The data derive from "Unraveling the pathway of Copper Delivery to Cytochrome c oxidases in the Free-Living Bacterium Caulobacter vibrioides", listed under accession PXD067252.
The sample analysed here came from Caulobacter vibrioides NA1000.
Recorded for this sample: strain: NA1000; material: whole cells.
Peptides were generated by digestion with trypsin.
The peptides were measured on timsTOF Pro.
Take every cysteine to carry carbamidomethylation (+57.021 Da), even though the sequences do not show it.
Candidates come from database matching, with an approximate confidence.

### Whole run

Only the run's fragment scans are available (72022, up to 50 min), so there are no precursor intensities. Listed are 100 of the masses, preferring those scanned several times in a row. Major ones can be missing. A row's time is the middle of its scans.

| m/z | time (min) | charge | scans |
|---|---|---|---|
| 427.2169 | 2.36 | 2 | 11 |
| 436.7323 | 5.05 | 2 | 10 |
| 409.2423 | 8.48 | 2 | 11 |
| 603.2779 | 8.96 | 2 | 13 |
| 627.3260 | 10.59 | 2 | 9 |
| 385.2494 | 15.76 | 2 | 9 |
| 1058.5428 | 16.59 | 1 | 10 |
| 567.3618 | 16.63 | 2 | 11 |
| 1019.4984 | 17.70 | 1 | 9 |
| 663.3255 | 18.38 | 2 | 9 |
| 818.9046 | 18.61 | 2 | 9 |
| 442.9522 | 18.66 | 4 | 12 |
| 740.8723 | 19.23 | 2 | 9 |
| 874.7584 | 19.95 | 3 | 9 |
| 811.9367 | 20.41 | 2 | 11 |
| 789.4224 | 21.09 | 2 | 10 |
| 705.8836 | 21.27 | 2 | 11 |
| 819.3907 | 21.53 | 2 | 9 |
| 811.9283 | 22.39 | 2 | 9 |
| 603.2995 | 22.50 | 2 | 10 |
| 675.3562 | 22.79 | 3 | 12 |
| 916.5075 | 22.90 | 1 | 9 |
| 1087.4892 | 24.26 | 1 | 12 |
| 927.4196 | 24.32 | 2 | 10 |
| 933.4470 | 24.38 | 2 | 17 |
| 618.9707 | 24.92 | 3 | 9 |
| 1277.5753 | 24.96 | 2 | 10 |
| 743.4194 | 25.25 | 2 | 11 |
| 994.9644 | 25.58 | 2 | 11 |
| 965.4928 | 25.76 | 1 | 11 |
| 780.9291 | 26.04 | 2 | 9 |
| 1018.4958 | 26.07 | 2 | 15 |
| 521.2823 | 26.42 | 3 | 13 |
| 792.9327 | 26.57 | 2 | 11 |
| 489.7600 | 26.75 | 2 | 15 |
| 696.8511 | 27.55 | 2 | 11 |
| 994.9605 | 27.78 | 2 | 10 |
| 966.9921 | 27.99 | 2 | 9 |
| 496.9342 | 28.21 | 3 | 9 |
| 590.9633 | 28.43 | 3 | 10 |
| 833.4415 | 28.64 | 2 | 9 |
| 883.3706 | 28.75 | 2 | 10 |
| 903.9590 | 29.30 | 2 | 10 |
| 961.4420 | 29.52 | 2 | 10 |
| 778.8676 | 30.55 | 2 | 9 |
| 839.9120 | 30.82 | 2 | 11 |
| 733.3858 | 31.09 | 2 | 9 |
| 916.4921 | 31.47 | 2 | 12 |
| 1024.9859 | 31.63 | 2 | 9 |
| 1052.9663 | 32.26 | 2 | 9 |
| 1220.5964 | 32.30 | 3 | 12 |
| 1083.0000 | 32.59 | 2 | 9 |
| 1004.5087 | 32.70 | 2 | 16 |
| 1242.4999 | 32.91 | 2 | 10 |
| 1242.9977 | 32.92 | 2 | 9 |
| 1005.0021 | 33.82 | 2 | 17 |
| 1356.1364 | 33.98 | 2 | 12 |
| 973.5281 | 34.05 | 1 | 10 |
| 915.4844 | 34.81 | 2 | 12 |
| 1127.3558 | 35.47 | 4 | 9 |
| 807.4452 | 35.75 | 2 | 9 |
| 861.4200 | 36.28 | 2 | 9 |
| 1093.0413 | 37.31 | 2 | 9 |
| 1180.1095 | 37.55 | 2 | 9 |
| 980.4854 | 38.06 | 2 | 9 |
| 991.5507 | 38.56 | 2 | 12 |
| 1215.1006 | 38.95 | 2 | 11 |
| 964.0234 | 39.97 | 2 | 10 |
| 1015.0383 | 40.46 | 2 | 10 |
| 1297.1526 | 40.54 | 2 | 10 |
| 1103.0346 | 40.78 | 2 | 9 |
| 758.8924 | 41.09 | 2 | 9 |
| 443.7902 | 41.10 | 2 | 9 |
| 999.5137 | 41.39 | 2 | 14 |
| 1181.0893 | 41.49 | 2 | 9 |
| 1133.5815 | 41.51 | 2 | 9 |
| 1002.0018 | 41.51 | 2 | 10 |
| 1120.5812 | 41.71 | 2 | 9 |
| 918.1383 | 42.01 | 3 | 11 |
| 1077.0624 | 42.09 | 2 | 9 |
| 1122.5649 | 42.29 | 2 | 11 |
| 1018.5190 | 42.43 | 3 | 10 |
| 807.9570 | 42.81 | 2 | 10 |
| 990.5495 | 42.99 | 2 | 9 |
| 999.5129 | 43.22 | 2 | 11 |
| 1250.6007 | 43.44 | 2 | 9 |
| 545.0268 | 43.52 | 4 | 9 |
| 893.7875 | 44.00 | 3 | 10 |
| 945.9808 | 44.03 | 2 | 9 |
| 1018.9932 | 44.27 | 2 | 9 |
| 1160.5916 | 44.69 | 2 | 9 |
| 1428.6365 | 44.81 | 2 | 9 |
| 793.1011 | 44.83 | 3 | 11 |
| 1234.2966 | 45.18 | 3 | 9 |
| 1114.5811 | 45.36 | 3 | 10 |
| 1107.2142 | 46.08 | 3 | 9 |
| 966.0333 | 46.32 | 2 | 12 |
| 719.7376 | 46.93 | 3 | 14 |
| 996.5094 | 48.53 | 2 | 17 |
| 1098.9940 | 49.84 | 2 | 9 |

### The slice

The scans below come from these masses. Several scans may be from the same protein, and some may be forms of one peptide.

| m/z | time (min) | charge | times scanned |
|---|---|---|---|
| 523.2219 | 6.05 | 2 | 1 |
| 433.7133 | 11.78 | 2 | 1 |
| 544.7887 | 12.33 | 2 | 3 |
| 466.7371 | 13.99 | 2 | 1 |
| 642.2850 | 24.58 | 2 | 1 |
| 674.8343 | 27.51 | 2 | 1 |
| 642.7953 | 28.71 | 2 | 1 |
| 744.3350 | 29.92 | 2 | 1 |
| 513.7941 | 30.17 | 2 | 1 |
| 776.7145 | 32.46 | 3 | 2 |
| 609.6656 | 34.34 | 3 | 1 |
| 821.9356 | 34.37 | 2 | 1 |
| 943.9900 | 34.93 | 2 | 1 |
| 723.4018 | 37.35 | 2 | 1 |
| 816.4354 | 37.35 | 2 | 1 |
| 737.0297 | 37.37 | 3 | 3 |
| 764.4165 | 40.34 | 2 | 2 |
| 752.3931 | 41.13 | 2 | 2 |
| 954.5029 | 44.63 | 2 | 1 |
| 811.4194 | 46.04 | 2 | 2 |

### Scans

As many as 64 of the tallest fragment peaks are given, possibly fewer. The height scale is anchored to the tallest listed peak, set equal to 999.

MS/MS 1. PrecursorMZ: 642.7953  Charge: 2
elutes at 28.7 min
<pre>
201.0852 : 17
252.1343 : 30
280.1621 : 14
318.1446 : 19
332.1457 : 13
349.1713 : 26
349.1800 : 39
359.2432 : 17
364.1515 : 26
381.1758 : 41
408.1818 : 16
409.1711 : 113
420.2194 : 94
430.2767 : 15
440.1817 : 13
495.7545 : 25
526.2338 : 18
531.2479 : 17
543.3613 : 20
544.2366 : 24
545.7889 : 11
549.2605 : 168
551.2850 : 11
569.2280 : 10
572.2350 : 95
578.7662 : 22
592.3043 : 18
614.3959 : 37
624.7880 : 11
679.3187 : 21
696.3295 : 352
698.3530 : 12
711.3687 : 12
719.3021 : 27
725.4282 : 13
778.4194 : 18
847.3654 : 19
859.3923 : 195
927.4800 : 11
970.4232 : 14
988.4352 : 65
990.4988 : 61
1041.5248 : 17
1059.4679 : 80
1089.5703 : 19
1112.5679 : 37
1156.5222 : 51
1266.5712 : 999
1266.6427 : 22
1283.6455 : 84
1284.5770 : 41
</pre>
Peak identities: 349.1800 = y3 | 420.2194 = y4 | 549.2605 = y5 | 696.3295 = y6 | 859.3923 = y7 | 988.4352 = y8 | 1059.4679 = y9 | 1156.5222 = y10 | 578.7662 = y10^2 | 531.2479 = y5-H2O | 970.4232 = y8-H2O | 409.1711 = b4-NH3 | 572.2350 = b5-NH3 | 719.3021 = b6-NH3 | 847.3654 = b7-H2O | 1284.5770 = precursor | 201.0852 = int AE | 364.1515 = int AEY | 440.1817 = int EYF
Proposed peptide: QPAEYFEASSR (prob. 0.99)
From: TonB-dependent receptor (CCNA_03023, A0A0H3CAJ6)

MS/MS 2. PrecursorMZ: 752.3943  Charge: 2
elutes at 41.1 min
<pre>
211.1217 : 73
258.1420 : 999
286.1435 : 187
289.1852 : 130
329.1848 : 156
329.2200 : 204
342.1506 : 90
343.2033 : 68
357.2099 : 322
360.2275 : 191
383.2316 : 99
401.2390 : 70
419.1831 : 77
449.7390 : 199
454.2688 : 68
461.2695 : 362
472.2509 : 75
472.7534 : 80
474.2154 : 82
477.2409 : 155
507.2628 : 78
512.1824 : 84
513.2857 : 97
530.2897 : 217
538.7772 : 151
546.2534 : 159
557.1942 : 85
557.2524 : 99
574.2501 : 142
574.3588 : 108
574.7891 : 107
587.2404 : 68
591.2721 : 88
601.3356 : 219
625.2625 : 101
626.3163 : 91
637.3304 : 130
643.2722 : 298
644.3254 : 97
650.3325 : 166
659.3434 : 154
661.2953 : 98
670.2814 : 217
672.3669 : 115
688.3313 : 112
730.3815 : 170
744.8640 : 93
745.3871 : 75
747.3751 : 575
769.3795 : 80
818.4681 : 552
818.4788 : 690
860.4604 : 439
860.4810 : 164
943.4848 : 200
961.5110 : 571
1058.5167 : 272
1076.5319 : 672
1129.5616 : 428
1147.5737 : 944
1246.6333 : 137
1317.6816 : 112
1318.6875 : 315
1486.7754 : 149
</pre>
Peak identities: 513.2857 = y4 | 747.3751 = y6 | 860.4604 = y7 | 961.5110 = y8 | 1076.5319 = y9 | 538.7772 = y9^2 | 1147.5737 = y10 | 1246.6333 = y11 | 1317.6816 = y12 | 659.3434 = y12^2 | 258.1420 = b3 | 357.2099 = b4 | 644.3254 = b7 | 943.4848 = y8-H2O | 472.2509 = y8-H2O^2 | 472.7534 = y8-NH3^2 | 1058.5167 = y9-H2O | 1129.5616 = y10-H2O | 650.3325 = y12-H2O^2 | 626.3163 = b7-H2O | 329.2200 = a4
Proposed peptide: SVAVADTLSFLNE[-18.0106]R (prob. 0.65); or SVAVADTLS[-18.0106]FLNER (prob. 0.20); or anything else (prob. 0.15)
From: TonB-dependent receptor (CCNA_03023, A0A0H3CAJ6)

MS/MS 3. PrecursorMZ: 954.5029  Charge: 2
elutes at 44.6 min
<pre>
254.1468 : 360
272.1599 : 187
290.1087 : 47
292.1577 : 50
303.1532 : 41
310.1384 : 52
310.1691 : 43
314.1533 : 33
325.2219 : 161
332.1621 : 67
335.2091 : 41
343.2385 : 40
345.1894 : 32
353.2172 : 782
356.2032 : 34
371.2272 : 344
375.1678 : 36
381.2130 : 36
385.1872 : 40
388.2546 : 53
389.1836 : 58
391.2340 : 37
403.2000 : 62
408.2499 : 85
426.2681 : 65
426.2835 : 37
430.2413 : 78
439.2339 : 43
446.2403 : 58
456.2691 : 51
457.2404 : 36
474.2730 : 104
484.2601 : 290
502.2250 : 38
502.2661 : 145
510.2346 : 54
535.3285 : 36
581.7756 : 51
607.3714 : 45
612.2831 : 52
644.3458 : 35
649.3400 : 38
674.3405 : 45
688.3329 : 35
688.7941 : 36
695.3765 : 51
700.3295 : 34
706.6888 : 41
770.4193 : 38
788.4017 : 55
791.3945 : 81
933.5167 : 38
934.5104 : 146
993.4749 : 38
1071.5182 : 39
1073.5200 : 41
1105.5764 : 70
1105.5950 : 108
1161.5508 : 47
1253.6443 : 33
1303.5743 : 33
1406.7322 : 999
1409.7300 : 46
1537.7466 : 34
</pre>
Peak identities: 388.2546 = y4 | 535.3285 = y5 | 933.5167 = y9 | 1105.5950 = y11 | 1406.7322 = y14 | 1537.7466 = y15 | 272.1599 = b3 | 371.2272 = b4 | 502.2661 = b5 | 254.1468 = b3-H2O | 353.2172 = b4-H2O | 484.2601 = b5-H2O | 474.2730 = a5 | 314.1533 = int TVM-H2O | 332.1621 = int TVM | 385.1872 = int VMPG
Proposed peptide: GLTVMPGFATPTEAFAAVK (prob. 0.90)
From: 2-dehydro-3-deoxy-6-phosphogalactonate aldolase (CCNA_00825, A0A0H3C6E0)

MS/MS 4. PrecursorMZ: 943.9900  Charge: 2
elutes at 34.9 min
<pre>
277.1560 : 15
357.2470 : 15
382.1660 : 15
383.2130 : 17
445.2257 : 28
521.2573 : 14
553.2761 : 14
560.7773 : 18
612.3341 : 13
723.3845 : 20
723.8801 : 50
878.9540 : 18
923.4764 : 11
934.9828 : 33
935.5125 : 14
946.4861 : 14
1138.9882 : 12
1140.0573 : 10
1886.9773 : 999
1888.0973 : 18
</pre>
Peak identities: 723.3845 = y14^2 | 612.3341 = b7 | 934.9828 = precursor-H2O^2 | 1886.9773 = precursor
Proposed peptide: AVGVDGIGVGGELYRPGDR (prob. 0.60); or anything else (prob. 0.40)
From: 2-dehydro-3-deoxy-6-phosphogalactonate aldolase (CCNA_00825, A0A0H3C6E0), if the peptide is right

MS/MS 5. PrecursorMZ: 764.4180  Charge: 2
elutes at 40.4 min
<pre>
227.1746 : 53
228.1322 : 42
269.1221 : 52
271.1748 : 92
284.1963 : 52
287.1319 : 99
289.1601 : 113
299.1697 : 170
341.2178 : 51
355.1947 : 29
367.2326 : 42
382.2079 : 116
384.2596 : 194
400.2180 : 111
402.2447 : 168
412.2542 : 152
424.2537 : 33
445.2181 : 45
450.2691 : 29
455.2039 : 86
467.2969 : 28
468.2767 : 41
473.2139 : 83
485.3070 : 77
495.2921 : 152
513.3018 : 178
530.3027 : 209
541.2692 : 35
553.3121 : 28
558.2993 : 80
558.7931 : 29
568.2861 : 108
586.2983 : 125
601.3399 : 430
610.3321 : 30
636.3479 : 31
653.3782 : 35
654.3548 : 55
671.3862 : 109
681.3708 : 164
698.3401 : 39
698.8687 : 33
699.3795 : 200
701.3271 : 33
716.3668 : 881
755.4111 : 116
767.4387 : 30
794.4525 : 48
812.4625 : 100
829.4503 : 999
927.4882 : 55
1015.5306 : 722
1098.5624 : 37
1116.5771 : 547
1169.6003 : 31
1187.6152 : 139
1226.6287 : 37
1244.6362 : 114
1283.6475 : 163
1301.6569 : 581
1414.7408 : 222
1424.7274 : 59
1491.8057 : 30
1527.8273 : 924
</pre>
Peak identities: 289.1601 = y2 | 402.2447 = y3 | 530.3027 = y4 | 601.3399 = y5 | 716.3668 = y6 | 829.4503 = y7 | 1015.5306 = y8 | 1116.5771 = y9 | 558.7931 = y9^2 | 1187.6152 = y10 | 1244.6362 = y11 | 1301.6569 = y12 | 1414.7408 = y13 | 227.1746 = b2 | 284.1963 = b3 | 341.2178 = b4 | 412.2542 = b5 | 513.3018 = b6 | 699.3795 = b7 | 812.4625 = b8 | 927.4882 = b9 | 1098.5624 = y9-H2O | 1169.6003 = y10-H2O | 1226.6287 = y11-H2O | 1283.6475 = y12-H2O | 698.8687 = y13-H2O^2 | 495.2921 = b6-H2O | 681.3708 = b7-H2O | 794.4525 = b8-H2O | 384.2596 = a5 | 485.3070 = a6 | 671.3862 = a7 | 755.4111 = precursor-H2O^2 | 1527.8273 = precursor | 228.1322 = int IN | 287.1319 = int GGAT | 299.1697 = int LGGA
Proposed peptide: LLGGATWLDAQINR (prob. 0.99)
From: TonB-dependent receptor (CCNA_03023, A0A0H3CAJ6)

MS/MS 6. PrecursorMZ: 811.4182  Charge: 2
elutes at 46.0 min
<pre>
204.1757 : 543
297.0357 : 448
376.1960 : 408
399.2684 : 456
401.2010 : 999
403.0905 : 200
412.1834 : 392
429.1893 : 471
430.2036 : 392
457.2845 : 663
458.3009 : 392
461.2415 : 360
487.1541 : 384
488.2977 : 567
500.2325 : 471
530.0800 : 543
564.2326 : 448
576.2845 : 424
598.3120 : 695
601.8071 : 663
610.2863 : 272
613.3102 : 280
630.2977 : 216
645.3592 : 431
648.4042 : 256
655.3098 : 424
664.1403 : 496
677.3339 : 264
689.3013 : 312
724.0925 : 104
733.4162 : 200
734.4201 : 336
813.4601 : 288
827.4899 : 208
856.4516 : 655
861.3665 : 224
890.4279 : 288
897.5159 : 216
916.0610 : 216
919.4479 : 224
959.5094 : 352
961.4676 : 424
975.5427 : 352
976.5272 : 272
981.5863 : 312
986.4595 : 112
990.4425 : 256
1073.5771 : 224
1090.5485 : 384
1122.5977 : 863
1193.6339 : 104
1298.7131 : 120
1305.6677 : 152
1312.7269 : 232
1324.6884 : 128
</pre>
Peak identities: 1122.5977 = y10 | 1193.6339 = y11 | 500.2325 = b5
Proposed peptide: DALEAFIEAVTDSLK (prob. 0.90)
From: DNA-binding protein HU (hup, B8GX11)

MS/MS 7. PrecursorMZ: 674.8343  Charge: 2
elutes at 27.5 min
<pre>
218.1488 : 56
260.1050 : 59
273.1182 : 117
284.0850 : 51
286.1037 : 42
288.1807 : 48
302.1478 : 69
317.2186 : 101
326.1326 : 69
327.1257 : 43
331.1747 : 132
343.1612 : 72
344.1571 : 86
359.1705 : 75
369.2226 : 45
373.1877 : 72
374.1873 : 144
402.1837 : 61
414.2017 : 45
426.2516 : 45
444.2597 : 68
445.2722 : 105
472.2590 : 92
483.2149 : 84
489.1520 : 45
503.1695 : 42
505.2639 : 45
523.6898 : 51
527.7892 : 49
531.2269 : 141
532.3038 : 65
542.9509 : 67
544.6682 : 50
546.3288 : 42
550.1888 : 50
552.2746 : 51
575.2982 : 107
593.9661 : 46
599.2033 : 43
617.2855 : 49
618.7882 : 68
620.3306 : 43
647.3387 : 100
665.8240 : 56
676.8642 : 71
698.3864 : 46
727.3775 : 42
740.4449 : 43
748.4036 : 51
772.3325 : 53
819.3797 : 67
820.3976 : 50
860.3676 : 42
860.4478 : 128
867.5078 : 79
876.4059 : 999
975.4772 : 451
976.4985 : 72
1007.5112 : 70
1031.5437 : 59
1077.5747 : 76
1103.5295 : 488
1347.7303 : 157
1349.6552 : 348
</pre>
Peak identities: -
Proposed peptide: unidentified
Several fragments fit a peptide of similar m/z: LMGAVGGDDSGAGLK/2 at m/z 674.33, with 317.2186 = y3 | 373.1877 = b4 | 472.2590 = b5 | 647.3387 = y7 | 819.3797 = y9 | 876.4059 = y10 | 975.4772 = y11 | 1103.5295 = y13

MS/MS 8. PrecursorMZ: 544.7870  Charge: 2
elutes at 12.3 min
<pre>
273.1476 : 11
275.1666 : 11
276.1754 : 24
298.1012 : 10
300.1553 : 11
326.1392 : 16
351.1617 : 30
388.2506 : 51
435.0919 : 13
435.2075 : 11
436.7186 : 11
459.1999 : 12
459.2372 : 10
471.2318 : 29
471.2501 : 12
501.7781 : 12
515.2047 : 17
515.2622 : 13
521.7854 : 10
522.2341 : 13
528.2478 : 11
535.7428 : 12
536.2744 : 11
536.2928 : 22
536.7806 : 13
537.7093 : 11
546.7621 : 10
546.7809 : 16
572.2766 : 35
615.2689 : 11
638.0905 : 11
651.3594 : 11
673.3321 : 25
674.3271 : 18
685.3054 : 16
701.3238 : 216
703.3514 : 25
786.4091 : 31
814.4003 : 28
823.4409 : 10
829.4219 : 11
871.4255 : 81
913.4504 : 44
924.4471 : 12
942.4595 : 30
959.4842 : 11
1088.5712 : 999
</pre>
Peak identities: 275.1666 = y3 | 388.2506 = y4 | 471.2318 = b4 | 572.2766 = b5 | 701.3238 = b6 | 351.1617 = b6^2 | 814.4003 = b7 | 871.4255 = b8 | 942.4595 = b9 | 924.4471 = b9-H2O | 786.4091 = a7 | 536.2744 = precursor-NH3^2 | 1088.5712 = precursor | 300.1553 = int EIG | 536.7806 = precursor-NH3^2 13C
Proposed peptide: RGEQTEIGAK (prob. 0.99)
From: TonB-dependent receptor (CCNA_03023, A0A0H3CAJ6)

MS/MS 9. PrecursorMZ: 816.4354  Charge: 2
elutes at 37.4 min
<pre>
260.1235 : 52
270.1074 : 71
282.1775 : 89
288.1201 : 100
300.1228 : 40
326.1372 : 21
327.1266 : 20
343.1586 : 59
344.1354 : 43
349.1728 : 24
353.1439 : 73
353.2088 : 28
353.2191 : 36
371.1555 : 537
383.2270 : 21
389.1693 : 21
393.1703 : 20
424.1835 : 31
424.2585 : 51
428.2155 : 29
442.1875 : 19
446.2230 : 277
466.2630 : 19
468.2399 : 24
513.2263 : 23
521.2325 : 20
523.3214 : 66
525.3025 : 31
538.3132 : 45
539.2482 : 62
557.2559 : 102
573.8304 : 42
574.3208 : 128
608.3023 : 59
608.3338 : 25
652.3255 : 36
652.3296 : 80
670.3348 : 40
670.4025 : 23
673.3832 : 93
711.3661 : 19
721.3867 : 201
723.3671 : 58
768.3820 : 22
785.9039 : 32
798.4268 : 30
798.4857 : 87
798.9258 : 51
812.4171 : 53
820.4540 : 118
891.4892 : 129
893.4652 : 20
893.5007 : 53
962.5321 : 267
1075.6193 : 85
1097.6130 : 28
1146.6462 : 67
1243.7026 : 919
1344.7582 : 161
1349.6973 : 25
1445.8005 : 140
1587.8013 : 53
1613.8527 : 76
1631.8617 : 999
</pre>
Peak identities: 349.1728 = y3 | 446.2230 = y4 | 574.3208 = y5 | 721.3867 = y6 | 820.4540 = y7 | 891.4892 = y8 | 962.5321 = y9 | 1075.6193 = y10 | 538.3132 = y10^2 | 1146.6462 = y11 | 573.8304 = y11^2 | 1243.7026 = y12 | 1344.7582 = y13 | 1445.8005 = y14 | 288.1201 = b3 | 389.1693 = b4 | 557.2559 = b6 | 670.3348 = b7 | 812.4171 = b9 | 428.2155 = y4-H2O | 270.1074 = b3-H2O | 371.1555 = b4-H2O | 539.2482 = b6-H2O | 652.3296 = b7-H2O | 723.3671 = b8-H2O | 893.4652 = b10-H2O | 260.1235 = a3 | 1631.8617 = precursor | 353.2191 = int PALA | 383.2270 = int TPAL | 424.2585 = int PALAA | 523.3214 = int PALAAV
Proposed peptide: DATTPALAAVFKPSDK (prob. 0.99)
From: TonB-dependent receptor (CCNA_03023, A0A0H3CAJ6)

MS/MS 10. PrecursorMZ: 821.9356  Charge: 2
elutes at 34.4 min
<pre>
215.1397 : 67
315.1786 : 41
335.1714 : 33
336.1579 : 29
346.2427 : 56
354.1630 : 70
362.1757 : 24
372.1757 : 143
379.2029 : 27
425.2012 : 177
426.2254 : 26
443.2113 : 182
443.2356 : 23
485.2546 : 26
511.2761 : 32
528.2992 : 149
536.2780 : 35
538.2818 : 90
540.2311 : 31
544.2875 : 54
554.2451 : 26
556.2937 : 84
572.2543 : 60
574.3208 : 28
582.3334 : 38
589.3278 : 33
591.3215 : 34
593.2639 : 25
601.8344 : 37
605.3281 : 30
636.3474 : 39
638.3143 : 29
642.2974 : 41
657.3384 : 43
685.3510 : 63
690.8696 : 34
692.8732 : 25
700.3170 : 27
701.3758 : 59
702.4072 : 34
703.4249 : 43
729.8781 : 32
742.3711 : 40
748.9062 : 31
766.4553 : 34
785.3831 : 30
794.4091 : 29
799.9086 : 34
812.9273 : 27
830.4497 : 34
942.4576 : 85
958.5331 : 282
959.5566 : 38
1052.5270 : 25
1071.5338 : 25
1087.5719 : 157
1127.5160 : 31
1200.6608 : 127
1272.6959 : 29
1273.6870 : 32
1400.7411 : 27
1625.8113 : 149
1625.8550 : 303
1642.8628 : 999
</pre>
Peak identities: 346.2427 = y3 | 589.3278 = y5 | 702.4072 = y6 | 958.5331 = y9 | 1087.5719 = y10 | 544.2875 = y10^2 | 1200.6608 = y11 | 636.3474 = y12^2 | 1400.7411 = y13 | 372.1757 = b3 | 443.2113 = b4 | 556.2937 = b5 | 685.3510 = b6 | 742.3711 = b7 | 748.9062 = y14-NH3^2 | 354.1630 = b3-H2O | 425.2012 = b4-H2O | 538.2818 = b5-H2O | 215.1397 = a2 | 528.2992 = a5 | 657.3384 = a6 | 812.9273 = precursor-H2O^2 | 1642.8628 = precursor
Proposed peptide: ELEALEGAQINEAKK (prob. 0.99)
From: Tyrosine--tRNA ligase (tyrS, B8GWL9)

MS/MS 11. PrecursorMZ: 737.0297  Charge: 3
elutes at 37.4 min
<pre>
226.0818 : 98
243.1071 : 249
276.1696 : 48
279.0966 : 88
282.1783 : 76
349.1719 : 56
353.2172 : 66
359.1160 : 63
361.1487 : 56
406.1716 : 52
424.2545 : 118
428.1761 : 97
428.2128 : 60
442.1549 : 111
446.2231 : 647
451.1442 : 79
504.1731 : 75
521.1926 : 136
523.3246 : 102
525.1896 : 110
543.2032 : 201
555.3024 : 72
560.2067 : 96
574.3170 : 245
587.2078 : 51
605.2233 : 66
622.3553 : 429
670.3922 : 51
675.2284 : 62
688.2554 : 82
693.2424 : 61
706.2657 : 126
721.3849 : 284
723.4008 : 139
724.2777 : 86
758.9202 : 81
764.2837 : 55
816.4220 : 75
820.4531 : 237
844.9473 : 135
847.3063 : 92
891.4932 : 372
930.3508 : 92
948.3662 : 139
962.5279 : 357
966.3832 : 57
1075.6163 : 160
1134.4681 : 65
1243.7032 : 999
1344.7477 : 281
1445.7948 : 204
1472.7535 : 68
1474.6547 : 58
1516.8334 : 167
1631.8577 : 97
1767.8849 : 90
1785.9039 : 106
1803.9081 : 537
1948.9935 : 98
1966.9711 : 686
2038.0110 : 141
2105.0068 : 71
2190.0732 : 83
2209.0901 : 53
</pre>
Compared with scan 9, this peptide measures about 577.21 Da heavier. The peaks in common include that scan's y6, y7, y8, y9, y10, y12, y13 and y14. Shifted by that mass: that scan's b4 to 966.3832 (b10 here), b6 to 1134.4681 (b12 here).
Peak identities: 349.1719 = y3 | 446.2231 = y4 | 574.3170 = y5 | 721.3849 = y6 | 820.4531 = y7 | 891.4932 = y8 | 962.5279 = y9 | 1075.6163 = y10 | 1243.7032 = y12 | 622.3553 = y12^2 | 1344.7477 = y13 | 1445.7948 = y14 | 723.4008 = y14^2 | 1516.8334 = y15 | 758.9202 = y15^2 | 1631.8577 = y16 | 844.9473 = y17^2 | 1803.9081 = y18 | 1966.9711 = y19 | 2038.0110 = y20 | 243.1071 = b3 | 406.1716 = b4 | 521.1926 = b5 | 693.2424 = b7 | 764.2837 = b8 | 966.3832 = b10 | 1134.4681 = b12 | 428.2128 = y4-H2O | 1785.9039 = y18-H2O | 226.0818 = b3-NH3 | 504.1731 = b5-NH3 | 560.2067 = b6-H2O | 675.2284 = b7-H2O | 948.3662 = b10-H2O | 276.1696 = int FK | 279.0966 = int YD | 282.1783 = int PAL | 353.2172 = int PALA | 359.1160 = int DGDA | 424.2545 = int PALAA | 451.1442 = int YDGD | 523.3246 = int PALAAV
Proposed peptide: NGAYDGDATTPALAAVFKPSDK (prob. 0.99)
From: TonB-dependent receptor (CCNA_03023, A0A0H3CAJ6)

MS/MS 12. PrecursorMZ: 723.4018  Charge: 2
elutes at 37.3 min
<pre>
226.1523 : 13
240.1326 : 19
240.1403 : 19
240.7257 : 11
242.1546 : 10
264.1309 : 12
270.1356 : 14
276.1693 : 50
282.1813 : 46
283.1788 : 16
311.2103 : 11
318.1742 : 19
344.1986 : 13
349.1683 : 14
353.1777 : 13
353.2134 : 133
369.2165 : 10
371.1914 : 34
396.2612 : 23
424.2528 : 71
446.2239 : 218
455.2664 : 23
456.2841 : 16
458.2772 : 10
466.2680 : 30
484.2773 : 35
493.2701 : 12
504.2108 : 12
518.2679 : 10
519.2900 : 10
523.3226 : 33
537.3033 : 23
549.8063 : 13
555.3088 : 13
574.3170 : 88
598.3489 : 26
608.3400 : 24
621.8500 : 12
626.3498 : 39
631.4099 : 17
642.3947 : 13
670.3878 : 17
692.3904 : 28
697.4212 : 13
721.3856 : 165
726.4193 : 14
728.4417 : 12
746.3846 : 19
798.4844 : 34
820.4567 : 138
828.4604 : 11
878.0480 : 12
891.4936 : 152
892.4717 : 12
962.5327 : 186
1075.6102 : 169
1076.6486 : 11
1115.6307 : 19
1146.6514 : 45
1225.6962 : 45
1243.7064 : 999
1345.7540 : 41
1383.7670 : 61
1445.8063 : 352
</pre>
Relative to scan 9, the neutral mass is about 186.07 Da lighter. The peaks in common include scan 9's y5, y6, y7, y8, y9, y10, y11 and y12. Shifted by that mass: scan 9's b6 to 371.1914 (b4 here), b7 to 484.2773 (b5 here), b9 to 626.3498 (b7 here).
Peak identities: 349.1683 = y3 | 446.2239 = y4 | 574.3170 = y5 | 721.3856 = y6 | 820.4567 = y7 | 891.4936 = y8 | 962.5327 = y9 | 1075.6102 = y10 | 1146.6514 = y11 | 1243.7064 = y12 | 371.1914 = b4 | 484.2773 = b5 | 555.3088 = b6 | 626.3498 = b7 | 1225.6962 = y12-H2O | 353.1777 = b4-H2O | 466.2680 = b5-H2O | 537.3033 = b6-H2O | 608.3400 = b7-H2O | 456.2841 = a5 | 1445.8063 = precursor | 276.1693 = int FK | 282.1813 = int PAL | 424.2528 = int PALAA | 523.3226 = int PALAAV
Proposed peptide: TTPALAAVFKPSDK (prob. 0.99)
From: TonB-dependent receptor (CCNA_03023, A0A0H3CAJ6)

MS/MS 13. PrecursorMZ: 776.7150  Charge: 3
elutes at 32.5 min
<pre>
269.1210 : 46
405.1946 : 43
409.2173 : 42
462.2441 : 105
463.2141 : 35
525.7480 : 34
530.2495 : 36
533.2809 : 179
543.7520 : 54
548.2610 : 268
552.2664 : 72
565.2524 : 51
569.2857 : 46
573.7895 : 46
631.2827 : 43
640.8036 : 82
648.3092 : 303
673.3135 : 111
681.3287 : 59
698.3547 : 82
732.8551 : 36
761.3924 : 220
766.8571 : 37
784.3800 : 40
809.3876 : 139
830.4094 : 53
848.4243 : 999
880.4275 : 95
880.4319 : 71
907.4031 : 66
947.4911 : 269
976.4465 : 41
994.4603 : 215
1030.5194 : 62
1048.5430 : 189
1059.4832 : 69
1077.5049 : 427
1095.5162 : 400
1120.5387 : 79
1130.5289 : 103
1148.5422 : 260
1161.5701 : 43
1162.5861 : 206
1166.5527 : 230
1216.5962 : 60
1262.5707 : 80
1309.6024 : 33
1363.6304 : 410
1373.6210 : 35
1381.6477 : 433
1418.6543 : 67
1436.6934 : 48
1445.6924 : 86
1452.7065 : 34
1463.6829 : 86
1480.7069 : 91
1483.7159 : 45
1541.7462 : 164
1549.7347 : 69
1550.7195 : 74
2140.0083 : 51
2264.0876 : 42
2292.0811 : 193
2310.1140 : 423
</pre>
Peak identities: 462.2441 = y3 | 533.2809 = y4 | 648.3092 = y5 | 761.3924 = y6 | 848.4243 = y7 | 947.4911 = y8 | 1048.5430 = y9 | 1162.5861 = y10 | 409.2173 = b4 | 681.3287 = b7 | 809.3876 = b8 | 405.1946 = b8^2 | 880.4275 = b9 | 994.4603 = b10 | 1095.5162 = b11 | 548.2610 = b11^2 | 1166.5527 = b12 | 640.8036 = b13^2 | 1381.6477 = b14 | 1480.7069 = b15 | 784.3800 = b16^2 | 1077.5049 = b21^2 | 631.2827 = y5-NH3 | 830.4094 = y7-H2O | 1030.5194 = y9-H2O | 1216.5962 = y11-NH3 | 2140.0083 = y20-H2O | 1120.5387 = y21-NH3^2 | 976.4465 = b10-H2O | 1148.5422 = b12-H2O | 1262.5707 = b13-H2O | 1363.6304 = b14-H2O | 1463.6829 = b15-NH3 | 1549.7347 = b16-H2O | 1550.7195 = b16-NH3 | 1452.7065 = a15
Proposed peptide: AVHTGSQQANTANTVSLDAWTR (prob. 0.99)
From: TonB-dependent receptor (CCNA_03023, A0A0H3CAJ6)

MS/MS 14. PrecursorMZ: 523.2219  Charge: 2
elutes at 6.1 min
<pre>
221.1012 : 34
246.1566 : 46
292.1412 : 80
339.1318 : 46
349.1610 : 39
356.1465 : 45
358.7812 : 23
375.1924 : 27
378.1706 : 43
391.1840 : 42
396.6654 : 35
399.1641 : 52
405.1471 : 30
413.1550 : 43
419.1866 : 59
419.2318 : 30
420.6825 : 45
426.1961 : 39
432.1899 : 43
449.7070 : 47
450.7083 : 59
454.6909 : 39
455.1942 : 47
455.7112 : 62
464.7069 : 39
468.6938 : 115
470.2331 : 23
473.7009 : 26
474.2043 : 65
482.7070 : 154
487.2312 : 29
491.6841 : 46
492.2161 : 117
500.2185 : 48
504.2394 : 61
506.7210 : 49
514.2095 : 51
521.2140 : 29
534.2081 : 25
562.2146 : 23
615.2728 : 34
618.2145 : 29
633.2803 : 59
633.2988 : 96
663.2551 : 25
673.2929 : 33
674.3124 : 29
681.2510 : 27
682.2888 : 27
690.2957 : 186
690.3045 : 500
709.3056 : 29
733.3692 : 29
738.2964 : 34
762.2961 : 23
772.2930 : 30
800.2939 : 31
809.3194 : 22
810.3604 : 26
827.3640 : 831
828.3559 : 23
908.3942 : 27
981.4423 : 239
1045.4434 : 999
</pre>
Peak identities: 246.1566 = y2 | 375.1924 = y3 | 504.2394 = y4 | 633.2803 = y5 | 690.3045 = y6 | 827.3640 = y7 | 449.7070 = y8^2 | 413.1550 = b4 | 800.2939 = b7 | 615.2728 = y5-H2O | 292.1412 = b3-CH4SO | 349.1610 = b4-CH4SO | 772.2930 = a7 | 514.2095 = precursor-H2O^2
Proposed peptide: M[+15.9949]AHGEEEAR (prob. 0.99)
From: Tyrosine--tRNA ligase (tyrS, B8GWL9)

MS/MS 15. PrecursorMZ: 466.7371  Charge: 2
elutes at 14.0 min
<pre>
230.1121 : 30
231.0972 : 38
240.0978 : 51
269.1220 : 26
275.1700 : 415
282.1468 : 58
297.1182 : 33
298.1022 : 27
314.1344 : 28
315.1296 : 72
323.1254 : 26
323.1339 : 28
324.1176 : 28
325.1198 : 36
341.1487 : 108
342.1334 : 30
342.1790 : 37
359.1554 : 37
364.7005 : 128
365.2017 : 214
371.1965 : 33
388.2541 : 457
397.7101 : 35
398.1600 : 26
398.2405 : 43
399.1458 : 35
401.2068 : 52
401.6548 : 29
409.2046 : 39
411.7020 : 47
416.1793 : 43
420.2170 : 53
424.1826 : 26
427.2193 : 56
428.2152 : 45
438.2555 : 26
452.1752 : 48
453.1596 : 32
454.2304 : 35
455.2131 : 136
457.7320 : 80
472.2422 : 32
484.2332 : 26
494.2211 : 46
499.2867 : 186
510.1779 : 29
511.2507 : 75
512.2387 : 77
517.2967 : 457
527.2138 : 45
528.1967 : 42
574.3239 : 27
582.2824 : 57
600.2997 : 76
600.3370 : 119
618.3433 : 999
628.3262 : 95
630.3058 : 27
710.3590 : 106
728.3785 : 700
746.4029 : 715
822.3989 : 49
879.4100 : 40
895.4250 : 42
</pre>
Against scan 8, this peptide measures about 156.10 Da lighter. The peaks in common include that scan's y3 and y4. Shifted by that mass: that scan's b4 to 315.1296 (b3 here), b5 to 416.1793 (b4 here).
Peak identities: 275.1700 = y3 | 388.2541 = y4 | 517.2967 = y5 | 618.3433 = y6 | 746.4029 = y7 | 315.1296 = b3 | 416.1793 = b4 | 499.2867 = y5-H2O | 600.3370 = y6-H2O | 364.7005 = y7-H2O^2 | 297.1182 = b3-H2O | 298.1022 = b3-NH3 | 399.1458 = b4-NH3 | 527.2138 = b5-H2O | 528.1967 = b5-NH3 | 457.7320 = precursor-H2O^2 | 230.1121 = int QT | 231.0972 = int TE | 359.1554 = int EQT | 472.2422 = int QTEI
Proposed peptide: GEQTEIGAK (prob. 0.99)
From: TonB-dependent receptor (CCNA_03023, A0A0H3CAJ6)

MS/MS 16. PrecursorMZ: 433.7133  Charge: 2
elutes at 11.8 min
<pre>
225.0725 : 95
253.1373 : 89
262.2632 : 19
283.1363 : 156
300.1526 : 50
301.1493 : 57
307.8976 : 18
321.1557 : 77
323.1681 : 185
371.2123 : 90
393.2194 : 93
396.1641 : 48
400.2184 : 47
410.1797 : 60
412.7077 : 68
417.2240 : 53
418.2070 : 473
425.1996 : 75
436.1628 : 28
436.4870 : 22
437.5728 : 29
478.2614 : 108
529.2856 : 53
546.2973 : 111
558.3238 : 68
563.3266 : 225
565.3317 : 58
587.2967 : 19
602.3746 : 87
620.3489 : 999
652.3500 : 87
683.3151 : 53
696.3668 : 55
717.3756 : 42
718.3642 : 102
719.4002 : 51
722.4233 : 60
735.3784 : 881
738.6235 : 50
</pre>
Peak identities: 563.3266 = y4 | 620.3489 = y5 | 735.3784 = y6 | 321.1557 = y2-NH3 | 417.2240 = y3-H2O | 418.2070 = y3-NH3 | 546.2973 = y4-NH3 | 717.3756 = y6-H2O | 718.3642 = y6-NH3 | 425.1996 = precursor-NH3^2 | 301.1493 = int DGK
Proposed peptide: MDGKPYR (prob. 0.90)
From: Tryptophan halogenase (CCNA_00828, A0A0H3C4P5)

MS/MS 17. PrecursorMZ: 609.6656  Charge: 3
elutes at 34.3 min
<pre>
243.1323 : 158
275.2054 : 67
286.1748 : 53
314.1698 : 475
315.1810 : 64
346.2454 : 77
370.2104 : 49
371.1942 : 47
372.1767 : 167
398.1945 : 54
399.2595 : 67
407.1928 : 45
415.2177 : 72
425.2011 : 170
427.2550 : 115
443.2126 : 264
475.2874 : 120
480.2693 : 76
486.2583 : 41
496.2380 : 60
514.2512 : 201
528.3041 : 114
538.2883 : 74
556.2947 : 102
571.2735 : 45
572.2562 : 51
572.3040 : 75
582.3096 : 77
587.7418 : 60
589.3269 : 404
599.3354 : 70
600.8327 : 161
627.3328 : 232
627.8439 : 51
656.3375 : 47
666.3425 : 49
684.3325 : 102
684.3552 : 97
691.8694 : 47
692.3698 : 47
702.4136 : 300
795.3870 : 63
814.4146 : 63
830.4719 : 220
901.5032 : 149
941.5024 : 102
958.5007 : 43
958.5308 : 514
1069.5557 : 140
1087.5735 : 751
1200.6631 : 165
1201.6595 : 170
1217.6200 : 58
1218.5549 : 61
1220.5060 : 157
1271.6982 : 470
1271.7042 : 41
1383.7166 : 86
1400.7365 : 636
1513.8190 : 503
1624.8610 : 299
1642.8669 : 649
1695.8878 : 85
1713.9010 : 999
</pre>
Relative to scan 10, this peptide measures about 184.12 Da heavier. Shared peaks include that scan's y3, y5, y6, y9, y10, y11 and y13. Shifted by that mass: scan 10's b3 to 556.2947 (b5 here), b4 to 627.3328 (b6 here).
Peak identities: 275.2054 = y2 | 346.2454 = y3 | 475.2874 = y4 | 589.3269 = y5 | 702.4136 = y6 | 830.4719 = y7 | 901.5032 = y8 | 958.5308 = y9 | 1087.5735 = y10 | 1200.6631 = y11 | 600.8327 = y11^2 | 1271.6982 = y12 | 1400.7365 = y13 | 1513.8190 = y14 | 1642.8669 = y15 | 1713.9010 = y16 | 314.1698 = b3 | 427.2550 = b4 | 556.2947 = b5 | 627.3328 = b6 | 572.3040 = y5-NH3 | 941.5024 = y9-NH3 | 1069.5557 = y10-H2O | 627.8439 = y12-NH3^2 | 1383.7166 = y13-NH3 | 691.8694 = y13-H2O^2 | 1624.8610 = y15-H2O | 1695.8878 = y16-H2O | 538.2883 = b5-H2O | 286.1748 = a3 | 399.2595 = a4 | 528.3041 = a5 | 599.3354 = a6 | 243.1323 = int EL | 370.2104 = int GAQI | 371.1942 = int ALEG | 372.1767 = int ELE | 443.2126 = int AELE | 692.3698 = y13-H2O^2 13C | 1201.6595 = y11 13C
Proposed peptide: IAELEALEGAQINEAKK (prob. 0.99)
From: Tyrosine--tRNA ligase (tyrS, B8GWL9)

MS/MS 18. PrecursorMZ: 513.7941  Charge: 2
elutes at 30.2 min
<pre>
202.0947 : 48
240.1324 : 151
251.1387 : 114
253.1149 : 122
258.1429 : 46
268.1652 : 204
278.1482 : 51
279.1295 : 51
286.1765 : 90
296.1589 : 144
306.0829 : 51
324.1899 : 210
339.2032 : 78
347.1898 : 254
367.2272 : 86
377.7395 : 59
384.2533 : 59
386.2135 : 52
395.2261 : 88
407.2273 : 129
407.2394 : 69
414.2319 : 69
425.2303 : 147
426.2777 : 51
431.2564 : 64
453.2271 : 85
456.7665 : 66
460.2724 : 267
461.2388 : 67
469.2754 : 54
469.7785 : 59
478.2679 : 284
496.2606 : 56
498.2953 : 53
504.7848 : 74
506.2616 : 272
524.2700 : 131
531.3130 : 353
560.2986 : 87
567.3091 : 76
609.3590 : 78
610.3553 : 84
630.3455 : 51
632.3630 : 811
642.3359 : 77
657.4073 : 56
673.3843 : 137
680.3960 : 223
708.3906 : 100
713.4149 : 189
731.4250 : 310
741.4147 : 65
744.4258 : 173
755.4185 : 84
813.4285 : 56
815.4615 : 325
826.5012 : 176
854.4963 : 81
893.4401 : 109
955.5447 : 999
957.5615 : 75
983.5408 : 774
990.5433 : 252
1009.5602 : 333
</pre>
Peak identities: 347.1898 = y3 | 460.2724 = y4 | 531.3130 = y5 | 632.3630 = y6 | 731.4250 = y7 | 955.5447 = y9 | 478.2679 = y9^2 | 296.1589 = b3 | 395.2261 = b4 | 567.3091 = b6 | 680.3960 = b7 | 258.1429 = y2-H2O | 713.4149 = y7-H2O | 826.5012 = y8-H2O | 469.2754 = y9-H2O^2 | 278.1482 = b3-H2O | 268.1652 = a3 | 504.7848 = precursor-H2O^2 | 286.1765 = int TAI | 324.1899 = int E[-18.0106]LV | 469.7785 = y9-H2O^2 13C
Proposed peptide: AE[-18.0106]LVTAIAEK (prob. 0.65); or anything else (prob. 0.35)
From: DNA-binding protein HU (hup, B8GX11), if the peptide is right

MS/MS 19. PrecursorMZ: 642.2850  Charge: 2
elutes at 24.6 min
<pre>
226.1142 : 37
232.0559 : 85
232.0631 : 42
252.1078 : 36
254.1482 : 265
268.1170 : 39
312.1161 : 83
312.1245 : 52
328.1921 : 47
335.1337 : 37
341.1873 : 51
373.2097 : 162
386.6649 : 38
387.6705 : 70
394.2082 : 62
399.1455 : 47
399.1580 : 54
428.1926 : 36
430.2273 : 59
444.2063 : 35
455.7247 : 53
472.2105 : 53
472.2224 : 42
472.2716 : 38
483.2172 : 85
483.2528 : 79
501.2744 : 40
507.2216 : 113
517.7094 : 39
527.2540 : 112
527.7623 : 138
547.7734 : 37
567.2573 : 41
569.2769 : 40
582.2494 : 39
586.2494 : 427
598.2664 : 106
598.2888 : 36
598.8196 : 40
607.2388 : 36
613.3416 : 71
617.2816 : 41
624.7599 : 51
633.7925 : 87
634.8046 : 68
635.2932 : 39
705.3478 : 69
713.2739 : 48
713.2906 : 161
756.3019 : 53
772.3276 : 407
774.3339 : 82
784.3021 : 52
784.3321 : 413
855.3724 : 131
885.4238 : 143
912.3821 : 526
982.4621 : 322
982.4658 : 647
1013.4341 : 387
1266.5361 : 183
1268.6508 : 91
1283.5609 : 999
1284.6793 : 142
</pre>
Peak identities: 472.2105 = y3 | 586.2494 = y4 | 772.3276 = y5 | 386.6649 = y5^2 | 885.4238 = y6 | 982.4658 = y7 | 527.2540 = y8^2 | 399.1455 = b4 | 483.2172 = y7-NH3^2 | 1283.5609 = precursor
Proposed peptide: DDAPLWNHCR (prob. 0.99)
From: Tryptophan halogenase (CCNA_00828, A0A0H3C4P5)

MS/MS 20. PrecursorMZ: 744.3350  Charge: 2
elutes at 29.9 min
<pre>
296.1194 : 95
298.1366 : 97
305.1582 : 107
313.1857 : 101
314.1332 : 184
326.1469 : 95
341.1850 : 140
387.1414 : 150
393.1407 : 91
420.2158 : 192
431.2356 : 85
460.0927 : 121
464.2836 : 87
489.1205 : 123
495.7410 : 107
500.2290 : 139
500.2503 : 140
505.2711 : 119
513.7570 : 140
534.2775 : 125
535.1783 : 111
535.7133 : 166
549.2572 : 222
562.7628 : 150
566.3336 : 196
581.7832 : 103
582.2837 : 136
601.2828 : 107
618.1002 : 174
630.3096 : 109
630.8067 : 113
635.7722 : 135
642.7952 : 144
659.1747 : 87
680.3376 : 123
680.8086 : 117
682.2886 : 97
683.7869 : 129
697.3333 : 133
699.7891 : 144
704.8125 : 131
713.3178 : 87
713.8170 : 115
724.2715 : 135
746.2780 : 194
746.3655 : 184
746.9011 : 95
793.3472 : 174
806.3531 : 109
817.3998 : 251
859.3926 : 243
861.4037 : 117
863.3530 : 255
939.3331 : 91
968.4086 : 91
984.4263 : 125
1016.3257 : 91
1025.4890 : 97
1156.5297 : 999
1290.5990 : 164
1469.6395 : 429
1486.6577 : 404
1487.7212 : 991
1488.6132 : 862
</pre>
Against scan 1, the neutral mass is about 203.08 Da heavier. Recurring here: scan 1's y4, y5, y7 and y10.
Peak identities: 420.2158 = y4 | 549.2572 = y5 | 859.3926 = y7 | 1156.5297 = y10 | 500.2290 = b5 | 314.1332 = b3-H2O
Proposed peptide: TTQ[+0.9840]PAEYFEASSR (prob. 0.65); or anything else (prob. 0.35)
From: TonB-dependent receptor (CCNA_03023, A0A0H3CAJ6), if the peptide is right

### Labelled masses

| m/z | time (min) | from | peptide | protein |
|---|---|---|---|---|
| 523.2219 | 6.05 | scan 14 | M[+15.9949]AHGEEEAR | tyrS |
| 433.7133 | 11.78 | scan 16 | MDGKPYR | Tryptophan halogenase (A0A0H3C4P5) |
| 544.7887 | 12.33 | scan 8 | RGEQTEIGAK | TonB-dependent receptor (A0A0H3CAJ6) |
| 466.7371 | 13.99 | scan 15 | GEQTEIGAK | TonB-dependent receptor (A0A0H3CAJ6) |
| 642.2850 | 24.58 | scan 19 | DDAPLWNHCR | Tryptophan halogenase (A0A0H3C4P5) |
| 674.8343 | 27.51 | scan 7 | not assigned | - |
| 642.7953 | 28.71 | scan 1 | QPAEYFEASSR | TonB-dependent receptor (A0A0H3CAJ6) |
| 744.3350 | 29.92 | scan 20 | TTQ[+0.9840]PAEYFEASSR (uncertain) | TonB-dependent receptor (A0A0H3CAJ6), if the peptide is right |
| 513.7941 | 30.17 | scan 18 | AE[-18.0106]LVTAIAEK (uncertain) | hup, if the peptide is right |
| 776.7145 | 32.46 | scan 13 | AVHTGSQQANTANTVSLDAWTR | TonB-dependent receptor (A0A0H3CAJ6) |
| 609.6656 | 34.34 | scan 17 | IAELEALEGAQINEAKK | tyrS |
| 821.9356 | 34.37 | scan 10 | ELEALEGAQINEAKK | tyrS |
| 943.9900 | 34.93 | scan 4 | AVGVDGIGVGGELYRPGDR (uncertain) | 2-dehydro-3-deoxy-6-phosphogalactonate aldolase (A0A0H3C6E0), if the peptide is right |
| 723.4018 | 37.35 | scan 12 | TTPALAAVFKPSDK | TonB-dependent receptor (A0A0H3CAJ6) |
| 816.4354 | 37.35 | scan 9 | DATTPALAAVFKPSDK | TonB-dependent receptor (A0A0H3CAJ6) |
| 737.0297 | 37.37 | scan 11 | NGAYDGDATTPALAAVFKPSDK | TonB-dependent receptor (A0A0H3CAJ6) |
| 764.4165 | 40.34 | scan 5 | LLGGATWLDAQINR | TonB-dependent receptor (A0A0H3CAJ6) |
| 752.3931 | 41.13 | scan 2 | SVAVADTLSFLNE[-18.0106]R (site uncertain) | TonB-dependent receptor (A0A0H3CAJ6) |
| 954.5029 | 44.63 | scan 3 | GLTVMPGFATPTEAFAAVK | 2-dehydro-3-deoxy-6-phosphogalactonate aldolase (A0A0H3C6E0) |
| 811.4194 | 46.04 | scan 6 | DALEAFIEAVTDSLK | hup |

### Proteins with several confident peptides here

- Scans 1, 2, 5, 8, 9, 11, 12, 13 and 15: 9 peptides of TonB-dependent receptor (CCNA_03023, A0A0H3CAJ6). These scans cover residues 430-443, 468-489, 526-535, 552-562, 589-602 and 641-662 of its 721 residues. Scan 20 may belong here too.
- Scans 10, 14 and 17: 3 peptides of Tyrosine--tRNA ligase (tyrS, B8GWL9). These scans cover residues 287-303 and 312-320 of its 419 residues.
- Scans 16 and 19: 2 peptides of Tryptophan halogenase (CCNA_00828, A0A0H3C4P5). These scans cover residues 1-7 and 400-409 of its 504 residues.